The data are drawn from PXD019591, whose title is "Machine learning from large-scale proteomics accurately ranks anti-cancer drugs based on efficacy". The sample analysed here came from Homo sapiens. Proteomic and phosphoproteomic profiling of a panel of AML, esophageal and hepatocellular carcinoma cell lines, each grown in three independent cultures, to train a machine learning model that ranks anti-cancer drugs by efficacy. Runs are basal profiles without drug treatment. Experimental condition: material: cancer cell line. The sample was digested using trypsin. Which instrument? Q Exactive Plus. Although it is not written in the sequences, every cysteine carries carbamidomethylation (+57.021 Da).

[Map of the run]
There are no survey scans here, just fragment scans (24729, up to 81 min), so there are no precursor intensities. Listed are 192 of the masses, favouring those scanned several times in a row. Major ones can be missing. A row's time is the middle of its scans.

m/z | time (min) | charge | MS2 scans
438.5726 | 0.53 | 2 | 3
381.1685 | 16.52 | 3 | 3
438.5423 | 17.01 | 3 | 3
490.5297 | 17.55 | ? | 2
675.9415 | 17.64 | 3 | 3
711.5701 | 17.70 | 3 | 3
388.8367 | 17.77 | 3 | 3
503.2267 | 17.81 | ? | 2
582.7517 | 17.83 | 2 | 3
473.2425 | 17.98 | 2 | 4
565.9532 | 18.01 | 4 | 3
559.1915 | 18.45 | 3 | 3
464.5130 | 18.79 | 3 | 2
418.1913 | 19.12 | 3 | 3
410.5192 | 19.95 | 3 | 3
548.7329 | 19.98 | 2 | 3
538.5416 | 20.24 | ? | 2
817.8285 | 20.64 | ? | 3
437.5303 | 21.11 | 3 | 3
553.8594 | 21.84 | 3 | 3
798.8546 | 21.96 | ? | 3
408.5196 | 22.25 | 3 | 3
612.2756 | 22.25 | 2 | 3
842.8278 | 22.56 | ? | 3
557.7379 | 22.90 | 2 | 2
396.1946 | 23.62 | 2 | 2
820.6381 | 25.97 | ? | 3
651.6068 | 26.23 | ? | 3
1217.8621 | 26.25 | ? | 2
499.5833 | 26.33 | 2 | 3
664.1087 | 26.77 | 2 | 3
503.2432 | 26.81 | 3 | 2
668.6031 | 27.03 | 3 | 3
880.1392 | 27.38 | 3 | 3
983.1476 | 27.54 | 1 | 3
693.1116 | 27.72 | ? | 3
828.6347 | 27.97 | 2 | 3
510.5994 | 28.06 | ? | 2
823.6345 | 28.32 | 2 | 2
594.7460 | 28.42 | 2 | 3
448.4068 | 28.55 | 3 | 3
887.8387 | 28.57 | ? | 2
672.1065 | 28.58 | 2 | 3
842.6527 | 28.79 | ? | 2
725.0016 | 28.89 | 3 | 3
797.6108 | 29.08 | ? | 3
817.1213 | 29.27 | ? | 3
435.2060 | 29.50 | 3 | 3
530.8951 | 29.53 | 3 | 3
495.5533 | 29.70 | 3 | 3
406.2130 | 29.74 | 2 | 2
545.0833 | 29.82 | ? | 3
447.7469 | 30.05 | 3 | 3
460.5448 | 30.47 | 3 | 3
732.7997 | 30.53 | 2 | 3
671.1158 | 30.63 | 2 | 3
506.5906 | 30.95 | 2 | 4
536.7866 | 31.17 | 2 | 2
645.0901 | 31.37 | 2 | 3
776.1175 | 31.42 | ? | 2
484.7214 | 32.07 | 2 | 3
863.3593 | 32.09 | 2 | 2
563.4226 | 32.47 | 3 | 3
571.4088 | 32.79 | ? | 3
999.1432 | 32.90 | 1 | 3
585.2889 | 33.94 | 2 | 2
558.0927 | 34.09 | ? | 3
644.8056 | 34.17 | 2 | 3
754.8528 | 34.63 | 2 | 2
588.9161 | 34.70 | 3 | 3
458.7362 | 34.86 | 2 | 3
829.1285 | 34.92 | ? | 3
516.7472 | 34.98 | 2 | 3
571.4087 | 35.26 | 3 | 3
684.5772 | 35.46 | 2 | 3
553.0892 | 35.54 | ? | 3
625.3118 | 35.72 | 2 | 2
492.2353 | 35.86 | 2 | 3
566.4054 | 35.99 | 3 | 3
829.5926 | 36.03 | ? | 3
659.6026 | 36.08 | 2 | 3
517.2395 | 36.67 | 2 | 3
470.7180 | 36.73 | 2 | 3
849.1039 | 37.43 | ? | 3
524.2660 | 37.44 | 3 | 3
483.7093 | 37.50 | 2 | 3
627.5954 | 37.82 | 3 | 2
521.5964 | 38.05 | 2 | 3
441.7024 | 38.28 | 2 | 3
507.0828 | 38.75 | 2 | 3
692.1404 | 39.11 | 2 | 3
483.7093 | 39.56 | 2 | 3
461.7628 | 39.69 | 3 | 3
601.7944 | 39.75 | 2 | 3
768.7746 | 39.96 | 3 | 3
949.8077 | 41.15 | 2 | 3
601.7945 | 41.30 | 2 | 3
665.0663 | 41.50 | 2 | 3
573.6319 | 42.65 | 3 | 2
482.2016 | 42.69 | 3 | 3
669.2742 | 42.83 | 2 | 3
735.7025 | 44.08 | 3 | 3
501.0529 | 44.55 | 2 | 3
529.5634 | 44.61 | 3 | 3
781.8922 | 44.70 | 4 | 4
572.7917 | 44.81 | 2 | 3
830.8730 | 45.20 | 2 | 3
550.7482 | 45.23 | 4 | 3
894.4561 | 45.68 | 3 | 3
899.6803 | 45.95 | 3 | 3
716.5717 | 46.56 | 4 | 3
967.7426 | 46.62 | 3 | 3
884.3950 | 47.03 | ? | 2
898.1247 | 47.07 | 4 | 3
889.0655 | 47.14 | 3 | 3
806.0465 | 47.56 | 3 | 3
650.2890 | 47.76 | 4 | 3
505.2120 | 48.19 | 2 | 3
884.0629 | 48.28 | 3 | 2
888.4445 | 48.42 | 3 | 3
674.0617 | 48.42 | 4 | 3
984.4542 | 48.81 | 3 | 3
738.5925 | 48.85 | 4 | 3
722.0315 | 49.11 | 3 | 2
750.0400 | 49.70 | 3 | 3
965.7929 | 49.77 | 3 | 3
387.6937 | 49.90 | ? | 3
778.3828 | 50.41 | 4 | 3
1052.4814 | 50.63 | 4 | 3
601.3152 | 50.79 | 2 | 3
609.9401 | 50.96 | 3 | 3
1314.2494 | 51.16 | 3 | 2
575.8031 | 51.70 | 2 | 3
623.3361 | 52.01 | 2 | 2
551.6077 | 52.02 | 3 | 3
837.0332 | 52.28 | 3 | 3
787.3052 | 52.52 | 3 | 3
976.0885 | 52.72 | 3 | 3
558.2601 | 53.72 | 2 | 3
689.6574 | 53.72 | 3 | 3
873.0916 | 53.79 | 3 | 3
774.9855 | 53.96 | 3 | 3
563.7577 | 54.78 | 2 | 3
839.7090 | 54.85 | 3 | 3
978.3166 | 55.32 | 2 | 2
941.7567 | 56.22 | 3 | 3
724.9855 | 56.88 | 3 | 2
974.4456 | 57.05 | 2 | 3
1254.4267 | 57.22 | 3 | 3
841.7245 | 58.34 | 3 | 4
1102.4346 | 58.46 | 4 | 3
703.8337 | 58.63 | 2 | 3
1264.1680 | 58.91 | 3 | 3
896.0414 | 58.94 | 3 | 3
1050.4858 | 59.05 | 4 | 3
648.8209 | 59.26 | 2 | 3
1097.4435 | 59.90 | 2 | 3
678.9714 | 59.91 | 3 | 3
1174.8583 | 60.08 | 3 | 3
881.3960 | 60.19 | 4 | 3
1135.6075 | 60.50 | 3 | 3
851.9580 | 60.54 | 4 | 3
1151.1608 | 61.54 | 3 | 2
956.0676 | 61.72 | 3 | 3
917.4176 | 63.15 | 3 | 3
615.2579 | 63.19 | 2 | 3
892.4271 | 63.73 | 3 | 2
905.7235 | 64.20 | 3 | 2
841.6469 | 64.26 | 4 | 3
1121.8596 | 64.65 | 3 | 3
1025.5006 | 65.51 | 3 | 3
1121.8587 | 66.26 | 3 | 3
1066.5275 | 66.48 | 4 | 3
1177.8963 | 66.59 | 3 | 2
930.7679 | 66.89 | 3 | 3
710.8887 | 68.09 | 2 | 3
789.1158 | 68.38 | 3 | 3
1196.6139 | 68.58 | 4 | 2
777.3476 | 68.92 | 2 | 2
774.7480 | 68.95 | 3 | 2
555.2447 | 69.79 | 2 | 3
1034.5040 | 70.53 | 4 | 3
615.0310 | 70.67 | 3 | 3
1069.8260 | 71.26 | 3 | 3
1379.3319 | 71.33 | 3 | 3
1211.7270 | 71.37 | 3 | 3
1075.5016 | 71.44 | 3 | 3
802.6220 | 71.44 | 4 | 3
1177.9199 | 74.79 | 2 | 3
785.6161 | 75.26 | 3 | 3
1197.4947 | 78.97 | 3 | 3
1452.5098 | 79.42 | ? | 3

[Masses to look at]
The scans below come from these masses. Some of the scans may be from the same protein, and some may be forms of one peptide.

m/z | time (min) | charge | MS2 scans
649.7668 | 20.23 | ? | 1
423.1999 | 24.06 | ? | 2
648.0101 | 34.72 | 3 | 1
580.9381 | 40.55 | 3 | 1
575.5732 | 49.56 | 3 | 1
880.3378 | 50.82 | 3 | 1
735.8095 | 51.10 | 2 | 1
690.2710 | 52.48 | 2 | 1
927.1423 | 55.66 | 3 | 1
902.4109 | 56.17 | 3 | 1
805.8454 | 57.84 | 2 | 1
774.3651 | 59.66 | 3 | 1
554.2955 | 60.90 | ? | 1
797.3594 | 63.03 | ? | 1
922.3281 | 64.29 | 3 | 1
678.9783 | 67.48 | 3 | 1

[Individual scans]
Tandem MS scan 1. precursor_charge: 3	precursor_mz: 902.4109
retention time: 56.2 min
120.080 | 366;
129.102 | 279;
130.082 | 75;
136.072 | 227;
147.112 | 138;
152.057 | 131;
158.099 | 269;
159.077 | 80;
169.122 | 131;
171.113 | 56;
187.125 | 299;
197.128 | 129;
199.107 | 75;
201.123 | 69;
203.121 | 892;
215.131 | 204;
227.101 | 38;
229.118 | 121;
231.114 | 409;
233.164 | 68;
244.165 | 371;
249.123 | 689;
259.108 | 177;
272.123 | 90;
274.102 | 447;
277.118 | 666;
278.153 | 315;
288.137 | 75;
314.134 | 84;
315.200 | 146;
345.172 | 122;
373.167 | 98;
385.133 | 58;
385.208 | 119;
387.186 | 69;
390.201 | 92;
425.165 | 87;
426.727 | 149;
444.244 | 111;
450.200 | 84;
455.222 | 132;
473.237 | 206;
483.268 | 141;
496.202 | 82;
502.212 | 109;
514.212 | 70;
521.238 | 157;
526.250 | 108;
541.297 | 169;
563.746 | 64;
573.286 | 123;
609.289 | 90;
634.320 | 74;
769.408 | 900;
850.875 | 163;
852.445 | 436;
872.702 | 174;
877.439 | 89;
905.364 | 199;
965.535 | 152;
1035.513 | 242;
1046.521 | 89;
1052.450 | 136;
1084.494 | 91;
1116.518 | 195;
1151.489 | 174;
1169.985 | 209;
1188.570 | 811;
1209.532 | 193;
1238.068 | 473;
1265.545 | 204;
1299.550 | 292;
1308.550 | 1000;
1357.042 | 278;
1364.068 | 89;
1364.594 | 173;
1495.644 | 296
Ion assignments:
769.408,y7
203.121,a2
1238.068,y21^2
852.445,y8-H3PO4
231.114,b2
244.165,y2
120.080,Imm-F
1495.644,b13
129.102,y1-H2O
1035.513,y18-H3PO4^2
473.237,b9^2
1209.532,y20^2
965.535,y9-H3PO4
426.727,y8-H3PO4^2
315.200,y3
483.268,y9-H3PO4^2
147.112,y1
573.286,y5
385.208,y7^2
444.244,y4
526.250,int. PVEEA
390.201,int. EFL
1084.494,y18^2
288.137,b3
Leading candidate: MVGSYGPRPEEYEFLT(ph)PVEEAPK
Confidence in the match: almost certain
Protein: Rho GDP-dissociation inhibitor 2 (ARHGDIB, P52566)

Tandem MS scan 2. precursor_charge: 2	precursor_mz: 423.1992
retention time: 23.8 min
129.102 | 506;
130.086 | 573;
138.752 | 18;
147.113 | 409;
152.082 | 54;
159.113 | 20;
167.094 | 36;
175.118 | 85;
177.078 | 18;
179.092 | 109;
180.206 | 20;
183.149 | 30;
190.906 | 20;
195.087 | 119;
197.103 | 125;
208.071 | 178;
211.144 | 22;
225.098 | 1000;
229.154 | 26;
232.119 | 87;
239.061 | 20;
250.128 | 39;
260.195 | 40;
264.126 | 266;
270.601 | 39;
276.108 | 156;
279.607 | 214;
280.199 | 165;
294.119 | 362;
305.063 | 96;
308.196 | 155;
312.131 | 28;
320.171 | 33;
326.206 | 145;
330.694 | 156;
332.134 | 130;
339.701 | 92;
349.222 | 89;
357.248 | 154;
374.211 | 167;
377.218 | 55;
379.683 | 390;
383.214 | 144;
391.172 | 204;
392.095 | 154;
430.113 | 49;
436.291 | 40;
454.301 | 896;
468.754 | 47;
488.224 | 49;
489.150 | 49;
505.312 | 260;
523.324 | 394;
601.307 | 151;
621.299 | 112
Ion assignments:
225.098,b2
454.301,y4
130.086,y1-NH3
129.102,y1-H2O
147.113,y1
523.324,y5-H3PO4
379.683,y6^2
294.119,b3-H3PO4
391.172,b4-H3PO4
374.211,prec-H3PO4^2
330.694,y6-H3PO4^2
308.196,int. PPL
357.248,y3
392.095,b3
601.307,b6-H3PO4
197.103,a2
621.299,y5
305.063,int. HS(ph)
488.224,b5-H3PO4
489.150,b4
436.291,y4-H2O
260.195,y2
183.149,int. PL-CO
211.144,int. PL
Leading candidate: SHS(ph)PPLK
Confidence in the match: almost certain
Protein: Exopolyphosphatase PRUNE1 (PRUNE1, Q86TP1)

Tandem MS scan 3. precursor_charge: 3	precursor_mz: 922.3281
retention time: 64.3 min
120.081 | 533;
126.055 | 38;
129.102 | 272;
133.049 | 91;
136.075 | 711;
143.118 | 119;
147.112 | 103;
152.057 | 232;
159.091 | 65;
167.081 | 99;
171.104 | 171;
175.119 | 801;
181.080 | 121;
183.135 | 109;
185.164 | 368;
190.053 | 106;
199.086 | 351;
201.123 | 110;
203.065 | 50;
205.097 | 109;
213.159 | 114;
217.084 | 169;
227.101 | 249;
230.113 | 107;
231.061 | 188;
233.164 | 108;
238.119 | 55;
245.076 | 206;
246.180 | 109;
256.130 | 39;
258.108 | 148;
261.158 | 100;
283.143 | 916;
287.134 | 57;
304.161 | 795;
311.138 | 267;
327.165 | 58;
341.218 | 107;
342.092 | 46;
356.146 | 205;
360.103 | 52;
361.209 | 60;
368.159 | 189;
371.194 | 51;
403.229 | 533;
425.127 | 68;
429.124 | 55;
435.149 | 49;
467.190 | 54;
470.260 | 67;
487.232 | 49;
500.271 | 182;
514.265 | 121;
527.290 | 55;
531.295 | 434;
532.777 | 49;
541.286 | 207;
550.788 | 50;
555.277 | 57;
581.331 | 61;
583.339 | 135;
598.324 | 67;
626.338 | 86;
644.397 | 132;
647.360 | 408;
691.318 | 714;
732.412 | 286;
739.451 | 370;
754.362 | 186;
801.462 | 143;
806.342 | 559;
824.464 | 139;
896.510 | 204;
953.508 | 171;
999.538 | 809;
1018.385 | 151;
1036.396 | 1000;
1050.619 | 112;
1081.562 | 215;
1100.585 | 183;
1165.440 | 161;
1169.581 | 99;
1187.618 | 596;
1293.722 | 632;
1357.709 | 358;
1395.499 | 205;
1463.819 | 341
Ion assignments:
1036.396,y8
283.143,a2
175.119,y1
304.161,y2
691.318,y5
136.075,Imm-Y
806.342,y6
120.081,Imm-F
403.229,y3
311.138,b2
245.076,int. ED
1395.499,y11
368.159,b3
231.061,int. DD
1165.440,y9
1018.385,y8-H2O
514.265,y4-NH3
205.097,int. FG
287.134,y2-NH3
467.190,int. FGFD
360.103,int. EDD
203.065,int. DD-CO
435.149,int. GFDD
342.092,int. EDD-H2O
Leading candidate: YFGFDDLS(ph)ESEDDEDDDCQVER
Confidence in the match: about even
Also possible: YFGFDDLSES(ph)EDDEDDDCQVER - less likely
Protein: Wings apart-like protein homolog (WAPL, Q7Z5K2)

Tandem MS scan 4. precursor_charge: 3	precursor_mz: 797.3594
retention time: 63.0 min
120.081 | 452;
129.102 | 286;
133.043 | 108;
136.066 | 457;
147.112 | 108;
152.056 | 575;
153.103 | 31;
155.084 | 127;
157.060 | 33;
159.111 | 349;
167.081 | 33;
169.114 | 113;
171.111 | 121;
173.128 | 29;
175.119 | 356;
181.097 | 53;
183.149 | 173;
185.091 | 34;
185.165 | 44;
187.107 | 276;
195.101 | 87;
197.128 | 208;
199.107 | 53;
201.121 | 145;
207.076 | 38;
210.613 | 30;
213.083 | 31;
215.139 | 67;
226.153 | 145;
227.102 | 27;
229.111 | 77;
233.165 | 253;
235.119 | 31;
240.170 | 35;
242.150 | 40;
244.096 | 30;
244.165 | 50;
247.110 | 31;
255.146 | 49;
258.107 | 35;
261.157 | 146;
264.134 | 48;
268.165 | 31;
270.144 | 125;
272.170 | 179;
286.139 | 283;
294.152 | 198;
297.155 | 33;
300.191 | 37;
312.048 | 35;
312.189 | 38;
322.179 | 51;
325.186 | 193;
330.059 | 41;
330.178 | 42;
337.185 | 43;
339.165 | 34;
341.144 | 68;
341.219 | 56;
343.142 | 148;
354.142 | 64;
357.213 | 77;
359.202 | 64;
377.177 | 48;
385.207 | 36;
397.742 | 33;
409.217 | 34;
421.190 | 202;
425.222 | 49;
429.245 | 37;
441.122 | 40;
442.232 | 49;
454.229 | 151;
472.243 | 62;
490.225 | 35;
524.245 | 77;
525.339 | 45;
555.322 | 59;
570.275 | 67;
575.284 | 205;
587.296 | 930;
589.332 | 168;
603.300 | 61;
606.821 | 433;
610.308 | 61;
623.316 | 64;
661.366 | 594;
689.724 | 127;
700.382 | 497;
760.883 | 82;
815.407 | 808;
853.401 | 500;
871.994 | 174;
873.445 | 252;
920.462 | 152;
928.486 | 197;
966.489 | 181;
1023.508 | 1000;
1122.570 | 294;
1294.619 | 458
Ion assignments:
587.296,y5
815.407,y7
700.382,y6
120.081,Imm-F
175.119,y1
233.165,a2
421.190,b3
294.152,y5^2
928.486,y8
272.170,y2
920.462,b8
261.157,b2
133.043,Imm-C(cam)
570.275,y5-NH3
359.202,y3
603.300,b5-H2O
255.146,y2-NH3
Leading candidate: FICVTPTTCS(ph)NTIDLPMSPR
Confidence in the match: about even
Also possible: FICVT(ph)PTTCSNTIDLPMSPR - less likely; FICVTPTTCSNT(ph)IDLPMSPR - less likely; FICVTPTT(ph)CSNTIDLPMSPR - less likely
Protein: Signal transducer and activator of transcription 3 (STAT3, P40763)

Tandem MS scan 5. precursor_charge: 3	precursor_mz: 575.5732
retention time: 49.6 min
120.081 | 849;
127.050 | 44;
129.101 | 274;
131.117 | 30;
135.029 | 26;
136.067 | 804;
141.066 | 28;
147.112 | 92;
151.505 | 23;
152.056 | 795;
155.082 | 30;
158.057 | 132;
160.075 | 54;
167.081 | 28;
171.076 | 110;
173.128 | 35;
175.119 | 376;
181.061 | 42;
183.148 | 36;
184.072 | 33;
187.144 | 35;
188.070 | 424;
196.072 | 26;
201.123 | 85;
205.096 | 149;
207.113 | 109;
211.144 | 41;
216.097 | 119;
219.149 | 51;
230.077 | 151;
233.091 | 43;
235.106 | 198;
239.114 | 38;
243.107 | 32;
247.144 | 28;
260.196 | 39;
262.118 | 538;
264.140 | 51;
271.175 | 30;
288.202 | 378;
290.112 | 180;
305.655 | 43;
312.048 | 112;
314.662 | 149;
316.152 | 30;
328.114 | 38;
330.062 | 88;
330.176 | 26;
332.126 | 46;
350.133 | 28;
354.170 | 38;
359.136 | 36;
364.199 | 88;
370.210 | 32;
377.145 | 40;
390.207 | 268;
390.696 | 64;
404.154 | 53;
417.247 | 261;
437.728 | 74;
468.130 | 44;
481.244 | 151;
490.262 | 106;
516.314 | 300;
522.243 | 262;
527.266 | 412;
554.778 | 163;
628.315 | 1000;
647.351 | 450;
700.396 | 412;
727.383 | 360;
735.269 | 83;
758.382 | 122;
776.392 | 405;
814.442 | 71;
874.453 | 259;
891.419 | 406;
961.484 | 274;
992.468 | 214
Ion assignments:
628.315,y5
120.081,Imm-F
527.266,y4
175.119,y1
727.383,y6
961.484,y8
390.207,y3
874.453,y7
290.112,b3-H3PO4
554.778,y9^2
481.244,y8^2
314.662,y5^2
364.199,y6^2
437.728,y7^2
404.154,b4-H3PO4
264.140,y4^2
332.126,int. DFS-H2O
127.050,b2-H3PO4
305.655,y5-H2O^2
377.145,int. NDF
350.133,int. DFS
Leading candidate: GS(ph)YNDFSFVTHTNR
Confidence in the match: almost certain
Protein: Phosphatidylserine decarboxylase proenzyme, mitochondrial (PISD, Q9UG56)

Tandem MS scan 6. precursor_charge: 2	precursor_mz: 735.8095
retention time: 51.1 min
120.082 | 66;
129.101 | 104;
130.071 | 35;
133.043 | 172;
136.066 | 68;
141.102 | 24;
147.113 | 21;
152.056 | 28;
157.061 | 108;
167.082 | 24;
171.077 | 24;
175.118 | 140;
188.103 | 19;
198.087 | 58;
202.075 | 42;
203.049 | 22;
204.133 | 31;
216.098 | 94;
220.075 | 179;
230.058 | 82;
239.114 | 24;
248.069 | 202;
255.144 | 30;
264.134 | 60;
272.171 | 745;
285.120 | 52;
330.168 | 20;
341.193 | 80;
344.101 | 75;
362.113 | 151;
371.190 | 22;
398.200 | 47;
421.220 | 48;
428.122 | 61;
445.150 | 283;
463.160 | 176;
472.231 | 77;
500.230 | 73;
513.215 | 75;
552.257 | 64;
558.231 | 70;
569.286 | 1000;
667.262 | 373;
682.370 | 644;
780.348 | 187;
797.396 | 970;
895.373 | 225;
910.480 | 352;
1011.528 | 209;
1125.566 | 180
Ion assignments:
569.286,y5-H3PO4
797.396,y7-H3PO4
272.171,y2
682.370,y6-H3PO4
667.262,y5
910.480,y8-H3PO4
445.150,b4-H2O
895.373,y7
1011.528,y9-H3PO4
248.069,b2
780.348,y6
1125.566,y10-H3PO4
220.075,a2
463.160,b4
133.043,a1
362.113,b3
175.118,y1
216.098,int. NT
230.058,b2-H2O
341.193,y3-H3PO4
472.231,y4-H3PO4
344.101,b3-H2O
558.231,b5-H2O
198.087,int. NT-H2O
255.144,y2-NH3
330.168,int. TID
188.103,int. NT-CO
Leading candidate: CSNTIDLPMS(ph)PR
Confidence in the match: almost certain
Protein: Signal transducer and activator of transcription 3 (STAT3, P40763)

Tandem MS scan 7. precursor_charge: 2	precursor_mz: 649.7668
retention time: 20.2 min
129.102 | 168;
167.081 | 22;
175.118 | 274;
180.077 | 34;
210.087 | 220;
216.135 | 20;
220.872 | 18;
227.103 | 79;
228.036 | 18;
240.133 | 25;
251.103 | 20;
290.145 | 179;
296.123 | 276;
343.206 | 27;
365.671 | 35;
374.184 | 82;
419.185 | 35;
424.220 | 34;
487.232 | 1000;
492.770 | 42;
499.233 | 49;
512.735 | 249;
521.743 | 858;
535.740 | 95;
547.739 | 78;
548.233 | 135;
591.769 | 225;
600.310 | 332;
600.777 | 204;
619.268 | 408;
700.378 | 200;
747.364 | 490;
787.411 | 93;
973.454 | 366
Ion assignments:
487.232,y8^2
521.743,y9-H3PO4^2
747.364,y6
619.268,y5
973.454,y8
175.118,y1
600.777,prec-H3PO4^2
290.145,y2
548.233,y4
374.184,y6^2
227.103,int. PE
419.185,y3
365.671,y6-NH3^2
Leading candidate: ASS(ph)PEKAEEDR
Confidence in the match: almost certain
Protein: EH domain-binding protein 1-like protein 1 (EHBP1L1, Q8N3D4)

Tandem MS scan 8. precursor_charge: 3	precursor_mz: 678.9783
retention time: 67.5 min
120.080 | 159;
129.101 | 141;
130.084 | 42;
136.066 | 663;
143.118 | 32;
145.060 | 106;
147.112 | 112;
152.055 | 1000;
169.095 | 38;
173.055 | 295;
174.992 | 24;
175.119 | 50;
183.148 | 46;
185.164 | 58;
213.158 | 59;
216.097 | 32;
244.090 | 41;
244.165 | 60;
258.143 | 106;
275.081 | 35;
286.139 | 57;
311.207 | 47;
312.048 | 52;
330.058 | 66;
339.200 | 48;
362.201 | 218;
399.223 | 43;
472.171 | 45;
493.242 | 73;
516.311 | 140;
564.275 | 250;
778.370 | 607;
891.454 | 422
Ion assignments:
778.370,y7
891.454,y8
173.055,b1
564.275,y5
362.201,y3
129.101,y1-H2O
147.112,y1
145.060,a1
258.143,y2-NH3
493.242,y4
213.158,int. LV
185.164,int. LV-CO
286.139,int. VDA
339.200,int. PAGI
472.171,b4
399.223,int. LVDA
130.084,y1-NH3
244.090,b2
169.095,int. PA
275.081,int. NC
216.097,a2
Leading candidate: (carb)-EANNCSSPAGILVDAMSQK
Confidence in the match: highly likely
Protein: Signal transducer and activator of transcription 5A (STAT5A, P42229)

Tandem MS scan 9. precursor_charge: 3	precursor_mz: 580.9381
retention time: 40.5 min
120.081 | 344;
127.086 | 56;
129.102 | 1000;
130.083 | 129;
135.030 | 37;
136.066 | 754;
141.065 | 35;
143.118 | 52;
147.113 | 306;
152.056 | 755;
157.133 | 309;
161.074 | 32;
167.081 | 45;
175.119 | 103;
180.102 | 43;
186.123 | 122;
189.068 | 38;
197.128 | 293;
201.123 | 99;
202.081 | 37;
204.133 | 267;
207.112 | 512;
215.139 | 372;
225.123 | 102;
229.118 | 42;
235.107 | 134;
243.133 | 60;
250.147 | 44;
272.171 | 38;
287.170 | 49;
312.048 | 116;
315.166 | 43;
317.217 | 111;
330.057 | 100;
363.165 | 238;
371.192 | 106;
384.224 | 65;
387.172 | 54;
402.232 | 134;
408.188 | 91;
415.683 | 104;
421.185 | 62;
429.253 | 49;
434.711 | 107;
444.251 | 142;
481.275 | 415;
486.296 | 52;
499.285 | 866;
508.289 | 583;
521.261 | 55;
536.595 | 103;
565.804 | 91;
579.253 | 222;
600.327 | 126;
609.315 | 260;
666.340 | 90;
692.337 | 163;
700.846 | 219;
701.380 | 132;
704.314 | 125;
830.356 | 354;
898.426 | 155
Ion assignments:
129.102,y1-H2O
499.285,y10-H2O^2
508.289,y10^2
215.139,a2
147.113,y1
204.133,y2
609.315,y12^2
700.846,y14-H3PO4^2
186.123,y2-H2O
317.217,y3
225.123,b2-H2O
565.804,y11^2
666.340,y13^2
243.133,b2
429.253,y8^2
Leading candidate: EIS(ph)NSDGTRPVGMLGK
Confidence in the match: almost certain
Protein: Pre-mRNA-splicing factor RBM22 (RBM22, Q9NW64)

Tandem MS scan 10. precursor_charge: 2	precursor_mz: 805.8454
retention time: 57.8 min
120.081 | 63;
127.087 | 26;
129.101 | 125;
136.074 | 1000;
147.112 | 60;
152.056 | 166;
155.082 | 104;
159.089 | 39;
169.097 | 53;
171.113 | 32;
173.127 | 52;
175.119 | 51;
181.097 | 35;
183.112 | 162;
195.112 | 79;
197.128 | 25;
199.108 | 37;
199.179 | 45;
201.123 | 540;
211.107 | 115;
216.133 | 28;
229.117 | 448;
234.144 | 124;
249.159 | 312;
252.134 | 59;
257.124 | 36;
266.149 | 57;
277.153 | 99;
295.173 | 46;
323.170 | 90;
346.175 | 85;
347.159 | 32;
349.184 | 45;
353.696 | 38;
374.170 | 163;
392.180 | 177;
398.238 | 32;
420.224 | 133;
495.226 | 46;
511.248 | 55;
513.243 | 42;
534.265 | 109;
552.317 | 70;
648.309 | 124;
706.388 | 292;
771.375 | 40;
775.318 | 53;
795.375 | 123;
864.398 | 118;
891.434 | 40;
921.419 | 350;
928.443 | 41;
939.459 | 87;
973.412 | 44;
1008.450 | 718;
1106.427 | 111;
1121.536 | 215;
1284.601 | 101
Ion assignments:
136.074,Imm-Y
1008.450,y9-H3PO4
201.123,a2
229.117,b2
921.419,y8-H3PO4
249.159,int. YL-CO
1121.536,y10-H3PO4
392.180,b3
374.170,b3-H2O
420.224,y3
129.101,y1-H2O
234.144,y2
648.309,y5
795.375,y6
864.398,y7-H3PO4
211.107,b2-H2O
1106.427,y9
534.265,y4
1284.601,y11-H3PO4
277.153,int. YL
120.081,Imm-F
147.112,y1
159.089,Imm-W
216.133,y2-H2O
Leading candidate: EVYLSGS(ph)FNNWSK
Confidence in the match: highly likely
Also possible: EVYLS(ph)GSFNNWSK - less likely
Protein: 5'-AMP-activated protein kinase subunit beta-1 (PRKAB1, Q9Y478)

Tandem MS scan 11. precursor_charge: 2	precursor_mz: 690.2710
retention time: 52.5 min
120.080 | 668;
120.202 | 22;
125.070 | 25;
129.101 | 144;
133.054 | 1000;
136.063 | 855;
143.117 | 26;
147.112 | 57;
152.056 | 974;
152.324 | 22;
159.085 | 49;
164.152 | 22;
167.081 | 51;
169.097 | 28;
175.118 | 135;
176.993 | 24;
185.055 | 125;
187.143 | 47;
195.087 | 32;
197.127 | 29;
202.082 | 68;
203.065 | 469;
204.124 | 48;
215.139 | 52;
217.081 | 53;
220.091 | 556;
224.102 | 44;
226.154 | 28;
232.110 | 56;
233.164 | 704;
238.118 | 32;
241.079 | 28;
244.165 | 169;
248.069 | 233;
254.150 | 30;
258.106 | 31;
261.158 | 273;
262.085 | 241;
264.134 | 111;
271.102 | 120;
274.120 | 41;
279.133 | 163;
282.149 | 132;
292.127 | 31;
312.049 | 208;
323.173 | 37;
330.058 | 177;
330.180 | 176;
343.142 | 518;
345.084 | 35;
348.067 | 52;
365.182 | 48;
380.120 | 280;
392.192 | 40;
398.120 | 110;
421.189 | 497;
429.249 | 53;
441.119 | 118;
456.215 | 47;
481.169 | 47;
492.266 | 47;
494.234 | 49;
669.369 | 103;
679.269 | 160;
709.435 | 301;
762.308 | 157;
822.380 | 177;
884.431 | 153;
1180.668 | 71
Ion assignments:
233.164,a2
120.080,Imm-F
220.091,y2
421.189,b3
203.065,y2-NH3
380.120,y3
261.158,b2
679.269,y6
762.308,y7-H3PO4
441.119,int. CVT(ph)
202.082,y2-H2O
481.169,y4
Leading candidate: FICVT(ph)PTTCSN
Confidence in the match: almost certain
Protein: Signal transducer and activator of transcription 3 (STAT3, P40763)

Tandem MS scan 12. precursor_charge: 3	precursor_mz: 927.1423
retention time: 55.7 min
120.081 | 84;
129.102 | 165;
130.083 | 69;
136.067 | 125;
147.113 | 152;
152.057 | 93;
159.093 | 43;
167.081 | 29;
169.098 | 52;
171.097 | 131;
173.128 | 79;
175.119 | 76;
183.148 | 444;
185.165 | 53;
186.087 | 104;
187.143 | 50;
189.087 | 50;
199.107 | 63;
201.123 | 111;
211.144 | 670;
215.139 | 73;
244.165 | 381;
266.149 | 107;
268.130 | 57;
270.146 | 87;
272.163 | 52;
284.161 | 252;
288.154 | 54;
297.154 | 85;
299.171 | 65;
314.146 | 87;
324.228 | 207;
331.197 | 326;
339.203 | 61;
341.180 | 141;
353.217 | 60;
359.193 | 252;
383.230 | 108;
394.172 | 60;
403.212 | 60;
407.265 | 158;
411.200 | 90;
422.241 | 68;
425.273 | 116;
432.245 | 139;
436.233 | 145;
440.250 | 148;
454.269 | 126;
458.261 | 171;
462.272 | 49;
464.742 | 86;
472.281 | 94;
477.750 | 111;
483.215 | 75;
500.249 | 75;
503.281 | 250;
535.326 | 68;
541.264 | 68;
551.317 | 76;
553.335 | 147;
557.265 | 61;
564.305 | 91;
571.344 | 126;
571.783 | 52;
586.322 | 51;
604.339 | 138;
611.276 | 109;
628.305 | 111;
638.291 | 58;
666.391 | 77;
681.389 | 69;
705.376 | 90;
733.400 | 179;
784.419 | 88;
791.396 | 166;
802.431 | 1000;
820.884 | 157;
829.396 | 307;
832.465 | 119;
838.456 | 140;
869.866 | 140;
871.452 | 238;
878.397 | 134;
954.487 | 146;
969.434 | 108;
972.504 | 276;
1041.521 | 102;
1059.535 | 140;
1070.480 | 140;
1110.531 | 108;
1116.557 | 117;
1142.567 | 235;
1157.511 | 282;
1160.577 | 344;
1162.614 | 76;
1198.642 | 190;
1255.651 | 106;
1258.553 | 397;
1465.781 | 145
Ion assignments:
802.431,y8
211.144,int. PL
183.148,int. PL-CO
1258.553,y12
244.165,y2
1160.577,y12-H3PO4
331.197,y3
1157.511,y11
972.504,y10-H3PO4
284.161,b3-H2O
359.193,int. STVA
503.281,y5
871.452,y9-H3PO4
324.228,int. PLI
1198.642,b13
791.396,y15^2
129.102,y1-H2O
147.113,y1
553.335,b6-H2O
436.233,y9-H3PO4^2
1070.480,y10
1059.535,y11-H3PO4
432.245,y4
571.344,b6
454.269,b5-H2O
425.273,int. PLIT
201.123,b2
969.434,y9
383.230,b4-H2O
186.087,int. NA
472.281,b5
705.376,y7
784.419,y8-H2O
314.146,int. NAGA
270.146,int. STV-H2O
297.154,int. AGAP
173.128,a2
215.139,int. IT
681.389,b7-H2O
299.171,int. AVQ
199.107,int. PT
339.203,int. GAPL
288.154,int. STV
272.163,int. TVA
169.098,int. AP
586.322,y6-H2O
189.087,int. ST
187.143,int. IT-CO
Leading candidate: ISTVAVQSVNAGAPLITSTS(ph)PTTATSPK
Confidence in the match: almost certain
Protein: ETS-related transcription factor Elf-2 (ELF2, Q15723)

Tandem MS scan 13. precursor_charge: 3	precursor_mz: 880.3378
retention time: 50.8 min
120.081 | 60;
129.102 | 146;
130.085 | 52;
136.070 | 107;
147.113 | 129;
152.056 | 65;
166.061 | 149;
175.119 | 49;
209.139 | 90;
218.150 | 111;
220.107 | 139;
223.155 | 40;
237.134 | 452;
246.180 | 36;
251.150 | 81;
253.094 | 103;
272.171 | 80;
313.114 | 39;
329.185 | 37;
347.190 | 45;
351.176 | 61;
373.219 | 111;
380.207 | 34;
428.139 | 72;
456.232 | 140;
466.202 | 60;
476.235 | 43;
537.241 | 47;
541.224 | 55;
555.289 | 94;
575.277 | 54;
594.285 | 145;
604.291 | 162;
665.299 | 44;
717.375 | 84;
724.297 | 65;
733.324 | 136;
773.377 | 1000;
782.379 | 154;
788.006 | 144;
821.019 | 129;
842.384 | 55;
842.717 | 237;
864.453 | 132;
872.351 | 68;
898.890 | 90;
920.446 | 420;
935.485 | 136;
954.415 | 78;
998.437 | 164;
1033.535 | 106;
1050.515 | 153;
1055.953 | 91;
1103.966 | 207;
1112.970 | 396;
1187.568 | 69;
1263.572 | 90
Ion assignments:
237.134,b2
604.291,y6
1050.515,y10
129.102,y1-H2O
594.285,y11^2
935.485,y9
864.453,y8
147.113,y1
218.150,y2
209.139,a2
717.375,y7
1187.568,y11
351.176,b3
120.081,Imm-F
466.202,b4
130.085,y1-NH3
537.241,b5
347.190,y3
665.299,b6
476.235,y4
329.185,y3-H2O
Leading candidate: VHNDAQS(ph)FDY(ph)DHDAFLGAEEAK
Confidence in the match: almost certain
Protein: Calumenin (CALU, O43852)

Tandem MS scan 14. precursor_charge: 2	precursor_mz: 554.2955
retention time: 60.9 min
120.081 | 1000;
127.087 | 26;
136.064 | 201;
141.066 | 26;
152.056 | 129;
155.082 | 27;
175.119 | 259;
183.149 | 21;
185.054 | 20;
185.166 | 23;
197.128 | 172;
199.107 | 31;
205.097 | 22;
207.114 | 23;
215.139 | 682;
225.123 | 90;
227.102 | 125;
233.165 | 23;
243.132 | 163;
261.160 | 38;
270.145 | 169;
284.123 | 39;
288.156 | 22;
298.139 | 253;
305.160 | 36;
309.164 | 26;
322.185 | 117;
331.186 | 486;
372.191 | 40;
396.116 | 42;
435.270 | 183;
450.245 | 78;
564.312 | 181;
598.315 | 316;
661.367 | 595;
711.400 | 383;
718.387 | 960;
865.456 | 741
Ion assignments:
120.081,Imm-F
718.387,y6
865.456,y7
215.139,a2
661.367,y5
331.186,y5^2
175.119,y1
435.270,y3
564.312,y4
243.132,b2
227.102,int. PE
322.185,y2
225.123,b2-H2O
372.191,b3-H2O
284.123,int. GPE
261.160,int. LF
305.160,y2-NH3
199.107,int. PE-CO
155.082,int. GP
127.087,int. GP-CO
233.165,int. LF-CO
205.097,int. FG
Leading candidate: ELFGPELFR
Confidence in the match: almost certain
Protein: Replication factor C subunit 4 (RFC4, P35249)

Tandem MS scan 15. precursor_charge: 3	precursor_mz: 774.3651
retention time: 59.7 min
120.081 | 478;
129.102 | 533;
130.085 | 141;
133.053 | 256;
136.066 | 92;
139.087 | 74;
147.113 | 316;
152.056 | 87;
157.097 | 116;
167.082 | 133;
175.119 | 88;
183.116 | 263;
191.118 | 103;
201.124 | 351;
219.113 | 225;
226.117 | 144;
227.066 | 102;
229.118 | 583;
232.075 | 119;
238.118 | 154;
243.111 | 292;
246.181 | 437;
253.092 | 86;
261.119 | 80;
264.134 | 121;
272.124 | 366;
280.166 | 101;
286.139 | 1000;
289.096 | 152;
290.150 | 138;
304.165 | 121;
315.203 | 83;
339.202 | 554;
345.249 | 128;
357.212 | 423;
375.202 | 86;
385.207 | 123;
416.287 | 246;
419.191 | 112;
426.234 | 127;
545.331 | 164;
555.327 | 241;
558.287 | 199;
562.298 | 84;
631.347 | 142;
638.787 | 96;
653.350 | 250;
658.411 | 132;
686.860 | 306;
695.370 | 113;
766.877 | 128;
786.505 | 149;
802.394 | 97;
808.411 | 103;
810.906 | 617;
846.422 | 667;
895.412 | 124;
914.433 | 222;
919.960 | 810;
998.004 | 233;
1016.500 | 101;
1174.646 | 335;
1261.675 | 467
Ion assignments:
286.139,b3
919.960,y17-H3PO4^2
846.422,y16-H3PO4^2
810.906,y15-H3PO4^2
229.118,b2
129.102,y1-H2O
120.081,Imm-F
1261.675,y12-H3PO4
246.181,y2
357.212,a4
272.124,int. DGV
201.124,a2
1174.646,y11-H3PO4
147.113,y1
416.287,y4
998.004,y19-H3PO4^2
219.113,int. FA
545.331,y5
289.096,int. CQ
786.505,y7
631.347,y12-H3PO4^2
130.085,y1-NH3
290.150,int. FAA
658.411,y6
345.249,y3
895.412,y16^2
385.207,b4
304.165,int. GVF
232.075,int. AC
157.097,int. GV
695.370,y13-H3PO4^2
419.191,int. DGVF
191.118,int. FA-CO
375.202,int. GVFA
Leading candidate: IDGVFAACQSGS(ph)FDKLEAVVK
Confidence in the match: highly likely
Also possible: IDGVFAACQS(ph)GSFDKLEAVVK - less likely
Protein: Replication factor C subunit 4 (RFC4, P35249)

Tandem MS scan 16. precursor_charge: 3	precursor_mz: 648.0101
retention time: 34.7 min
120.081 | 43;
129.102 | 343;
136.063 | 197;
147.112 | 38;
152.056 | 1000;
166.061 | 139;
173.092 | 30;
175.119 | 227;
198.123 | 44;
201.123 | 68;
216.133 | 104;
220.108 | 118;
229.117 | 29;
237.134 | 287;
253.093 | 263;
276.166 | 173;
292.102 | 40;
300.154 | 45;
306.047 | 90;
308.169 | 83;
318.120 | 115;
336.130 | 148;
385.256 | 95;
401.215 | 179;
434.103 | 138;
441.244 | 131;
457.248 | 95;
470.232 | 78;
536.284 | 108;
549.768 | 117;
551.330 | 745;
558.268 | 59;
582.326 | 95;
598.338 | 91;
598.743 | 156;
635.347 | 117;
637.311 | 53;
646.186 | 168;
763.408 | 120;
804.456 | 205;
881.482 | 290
Ion assignments:
881.482,y8-H3PO4
237.134,b2
175.119,y1
804.456,y15-H3PO4^2
401.215,y3
441.244,y8-H3PO4^2
635.347,b6
536.284,b5
598.338,y5-H3PO4
308.169,b3
470.232,y4-H3PO4
300.154,int. ADL
Leading candidate: VHADLVISKPVSKS(ph)PER
Confidence in the match: almost certain
Protein: AT-rich interactive domain-containing protein 4B (ARID4B, Q4LE39)

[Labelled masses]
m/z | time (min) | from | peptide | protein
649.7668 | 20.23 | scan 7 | ASS(ph)PEKAEEDR | EHBP1L1
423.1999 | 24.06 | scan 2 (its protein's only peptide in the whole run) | SHS(ph)PPLK | PRUNE1 (rests on one peptide)
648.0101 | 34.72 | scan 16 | VHADLVISKPVSKS(ph)PER | ARID4B
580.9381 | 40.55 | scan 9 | EIS(ph)NSDGTRPVGMLGK | RBM22
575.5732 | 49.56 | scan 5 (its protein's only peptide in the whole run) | GS(ph)YNDFSFVTHTNR | PISD (rests on one peptide)
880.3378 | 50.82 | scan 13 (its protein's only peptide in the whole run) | VHNDAQS(ph)FDY(ph)DHDAFLGAEEAK | CALU (rests on one peptide)
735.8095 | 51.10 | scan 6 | CSNTIDLPMS(ph)PR | STAT3
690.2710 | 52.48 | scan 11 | FICVT(ph)PTTCSN | STAT3
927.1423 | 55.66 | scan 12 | ISTVAVQSVNAGAPLITSTS(ph)PTTATSPK | ELF2
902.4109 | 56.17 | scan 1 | MVGSYGPRPEEYEFLT(ph)PVEEAPK | ARHGDIB
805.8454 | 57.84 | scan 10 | EVYLSGS(ph)FNNWSK (site uncertain) | PRKAB1
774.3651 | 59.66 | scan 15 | IDGVFAACQSGS(ph)FDKLEAVVK (site uncertain) | RFC4
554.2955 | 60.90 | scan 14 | ELFGPELFR | RFC4
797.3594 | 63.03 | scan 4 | FICVTPTTCS(ph)NTIDLPMSPR (site uncertain) | STAT3
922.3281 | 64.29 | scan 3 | YFGFDDLS(ph)ESEDDEDDDCQVER (site uncertain) | WAPL
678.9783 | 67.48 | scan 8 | (carb)-EANNCSSPAGILVDAMSQK | STAT5A

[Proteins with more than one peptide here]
- Scans 4, 6 and 11: 3 peptides of Signal transducer and activator of transcription 3 (STAT3, P40763). These scans cover residues 710-729 of its 770 residues.
- Scans 14 and 15: 2 peptides of Replication factor C subunit 4 (RFC4, P35249). These scans cover residues 94-102 and 274-294 of its 363 residues.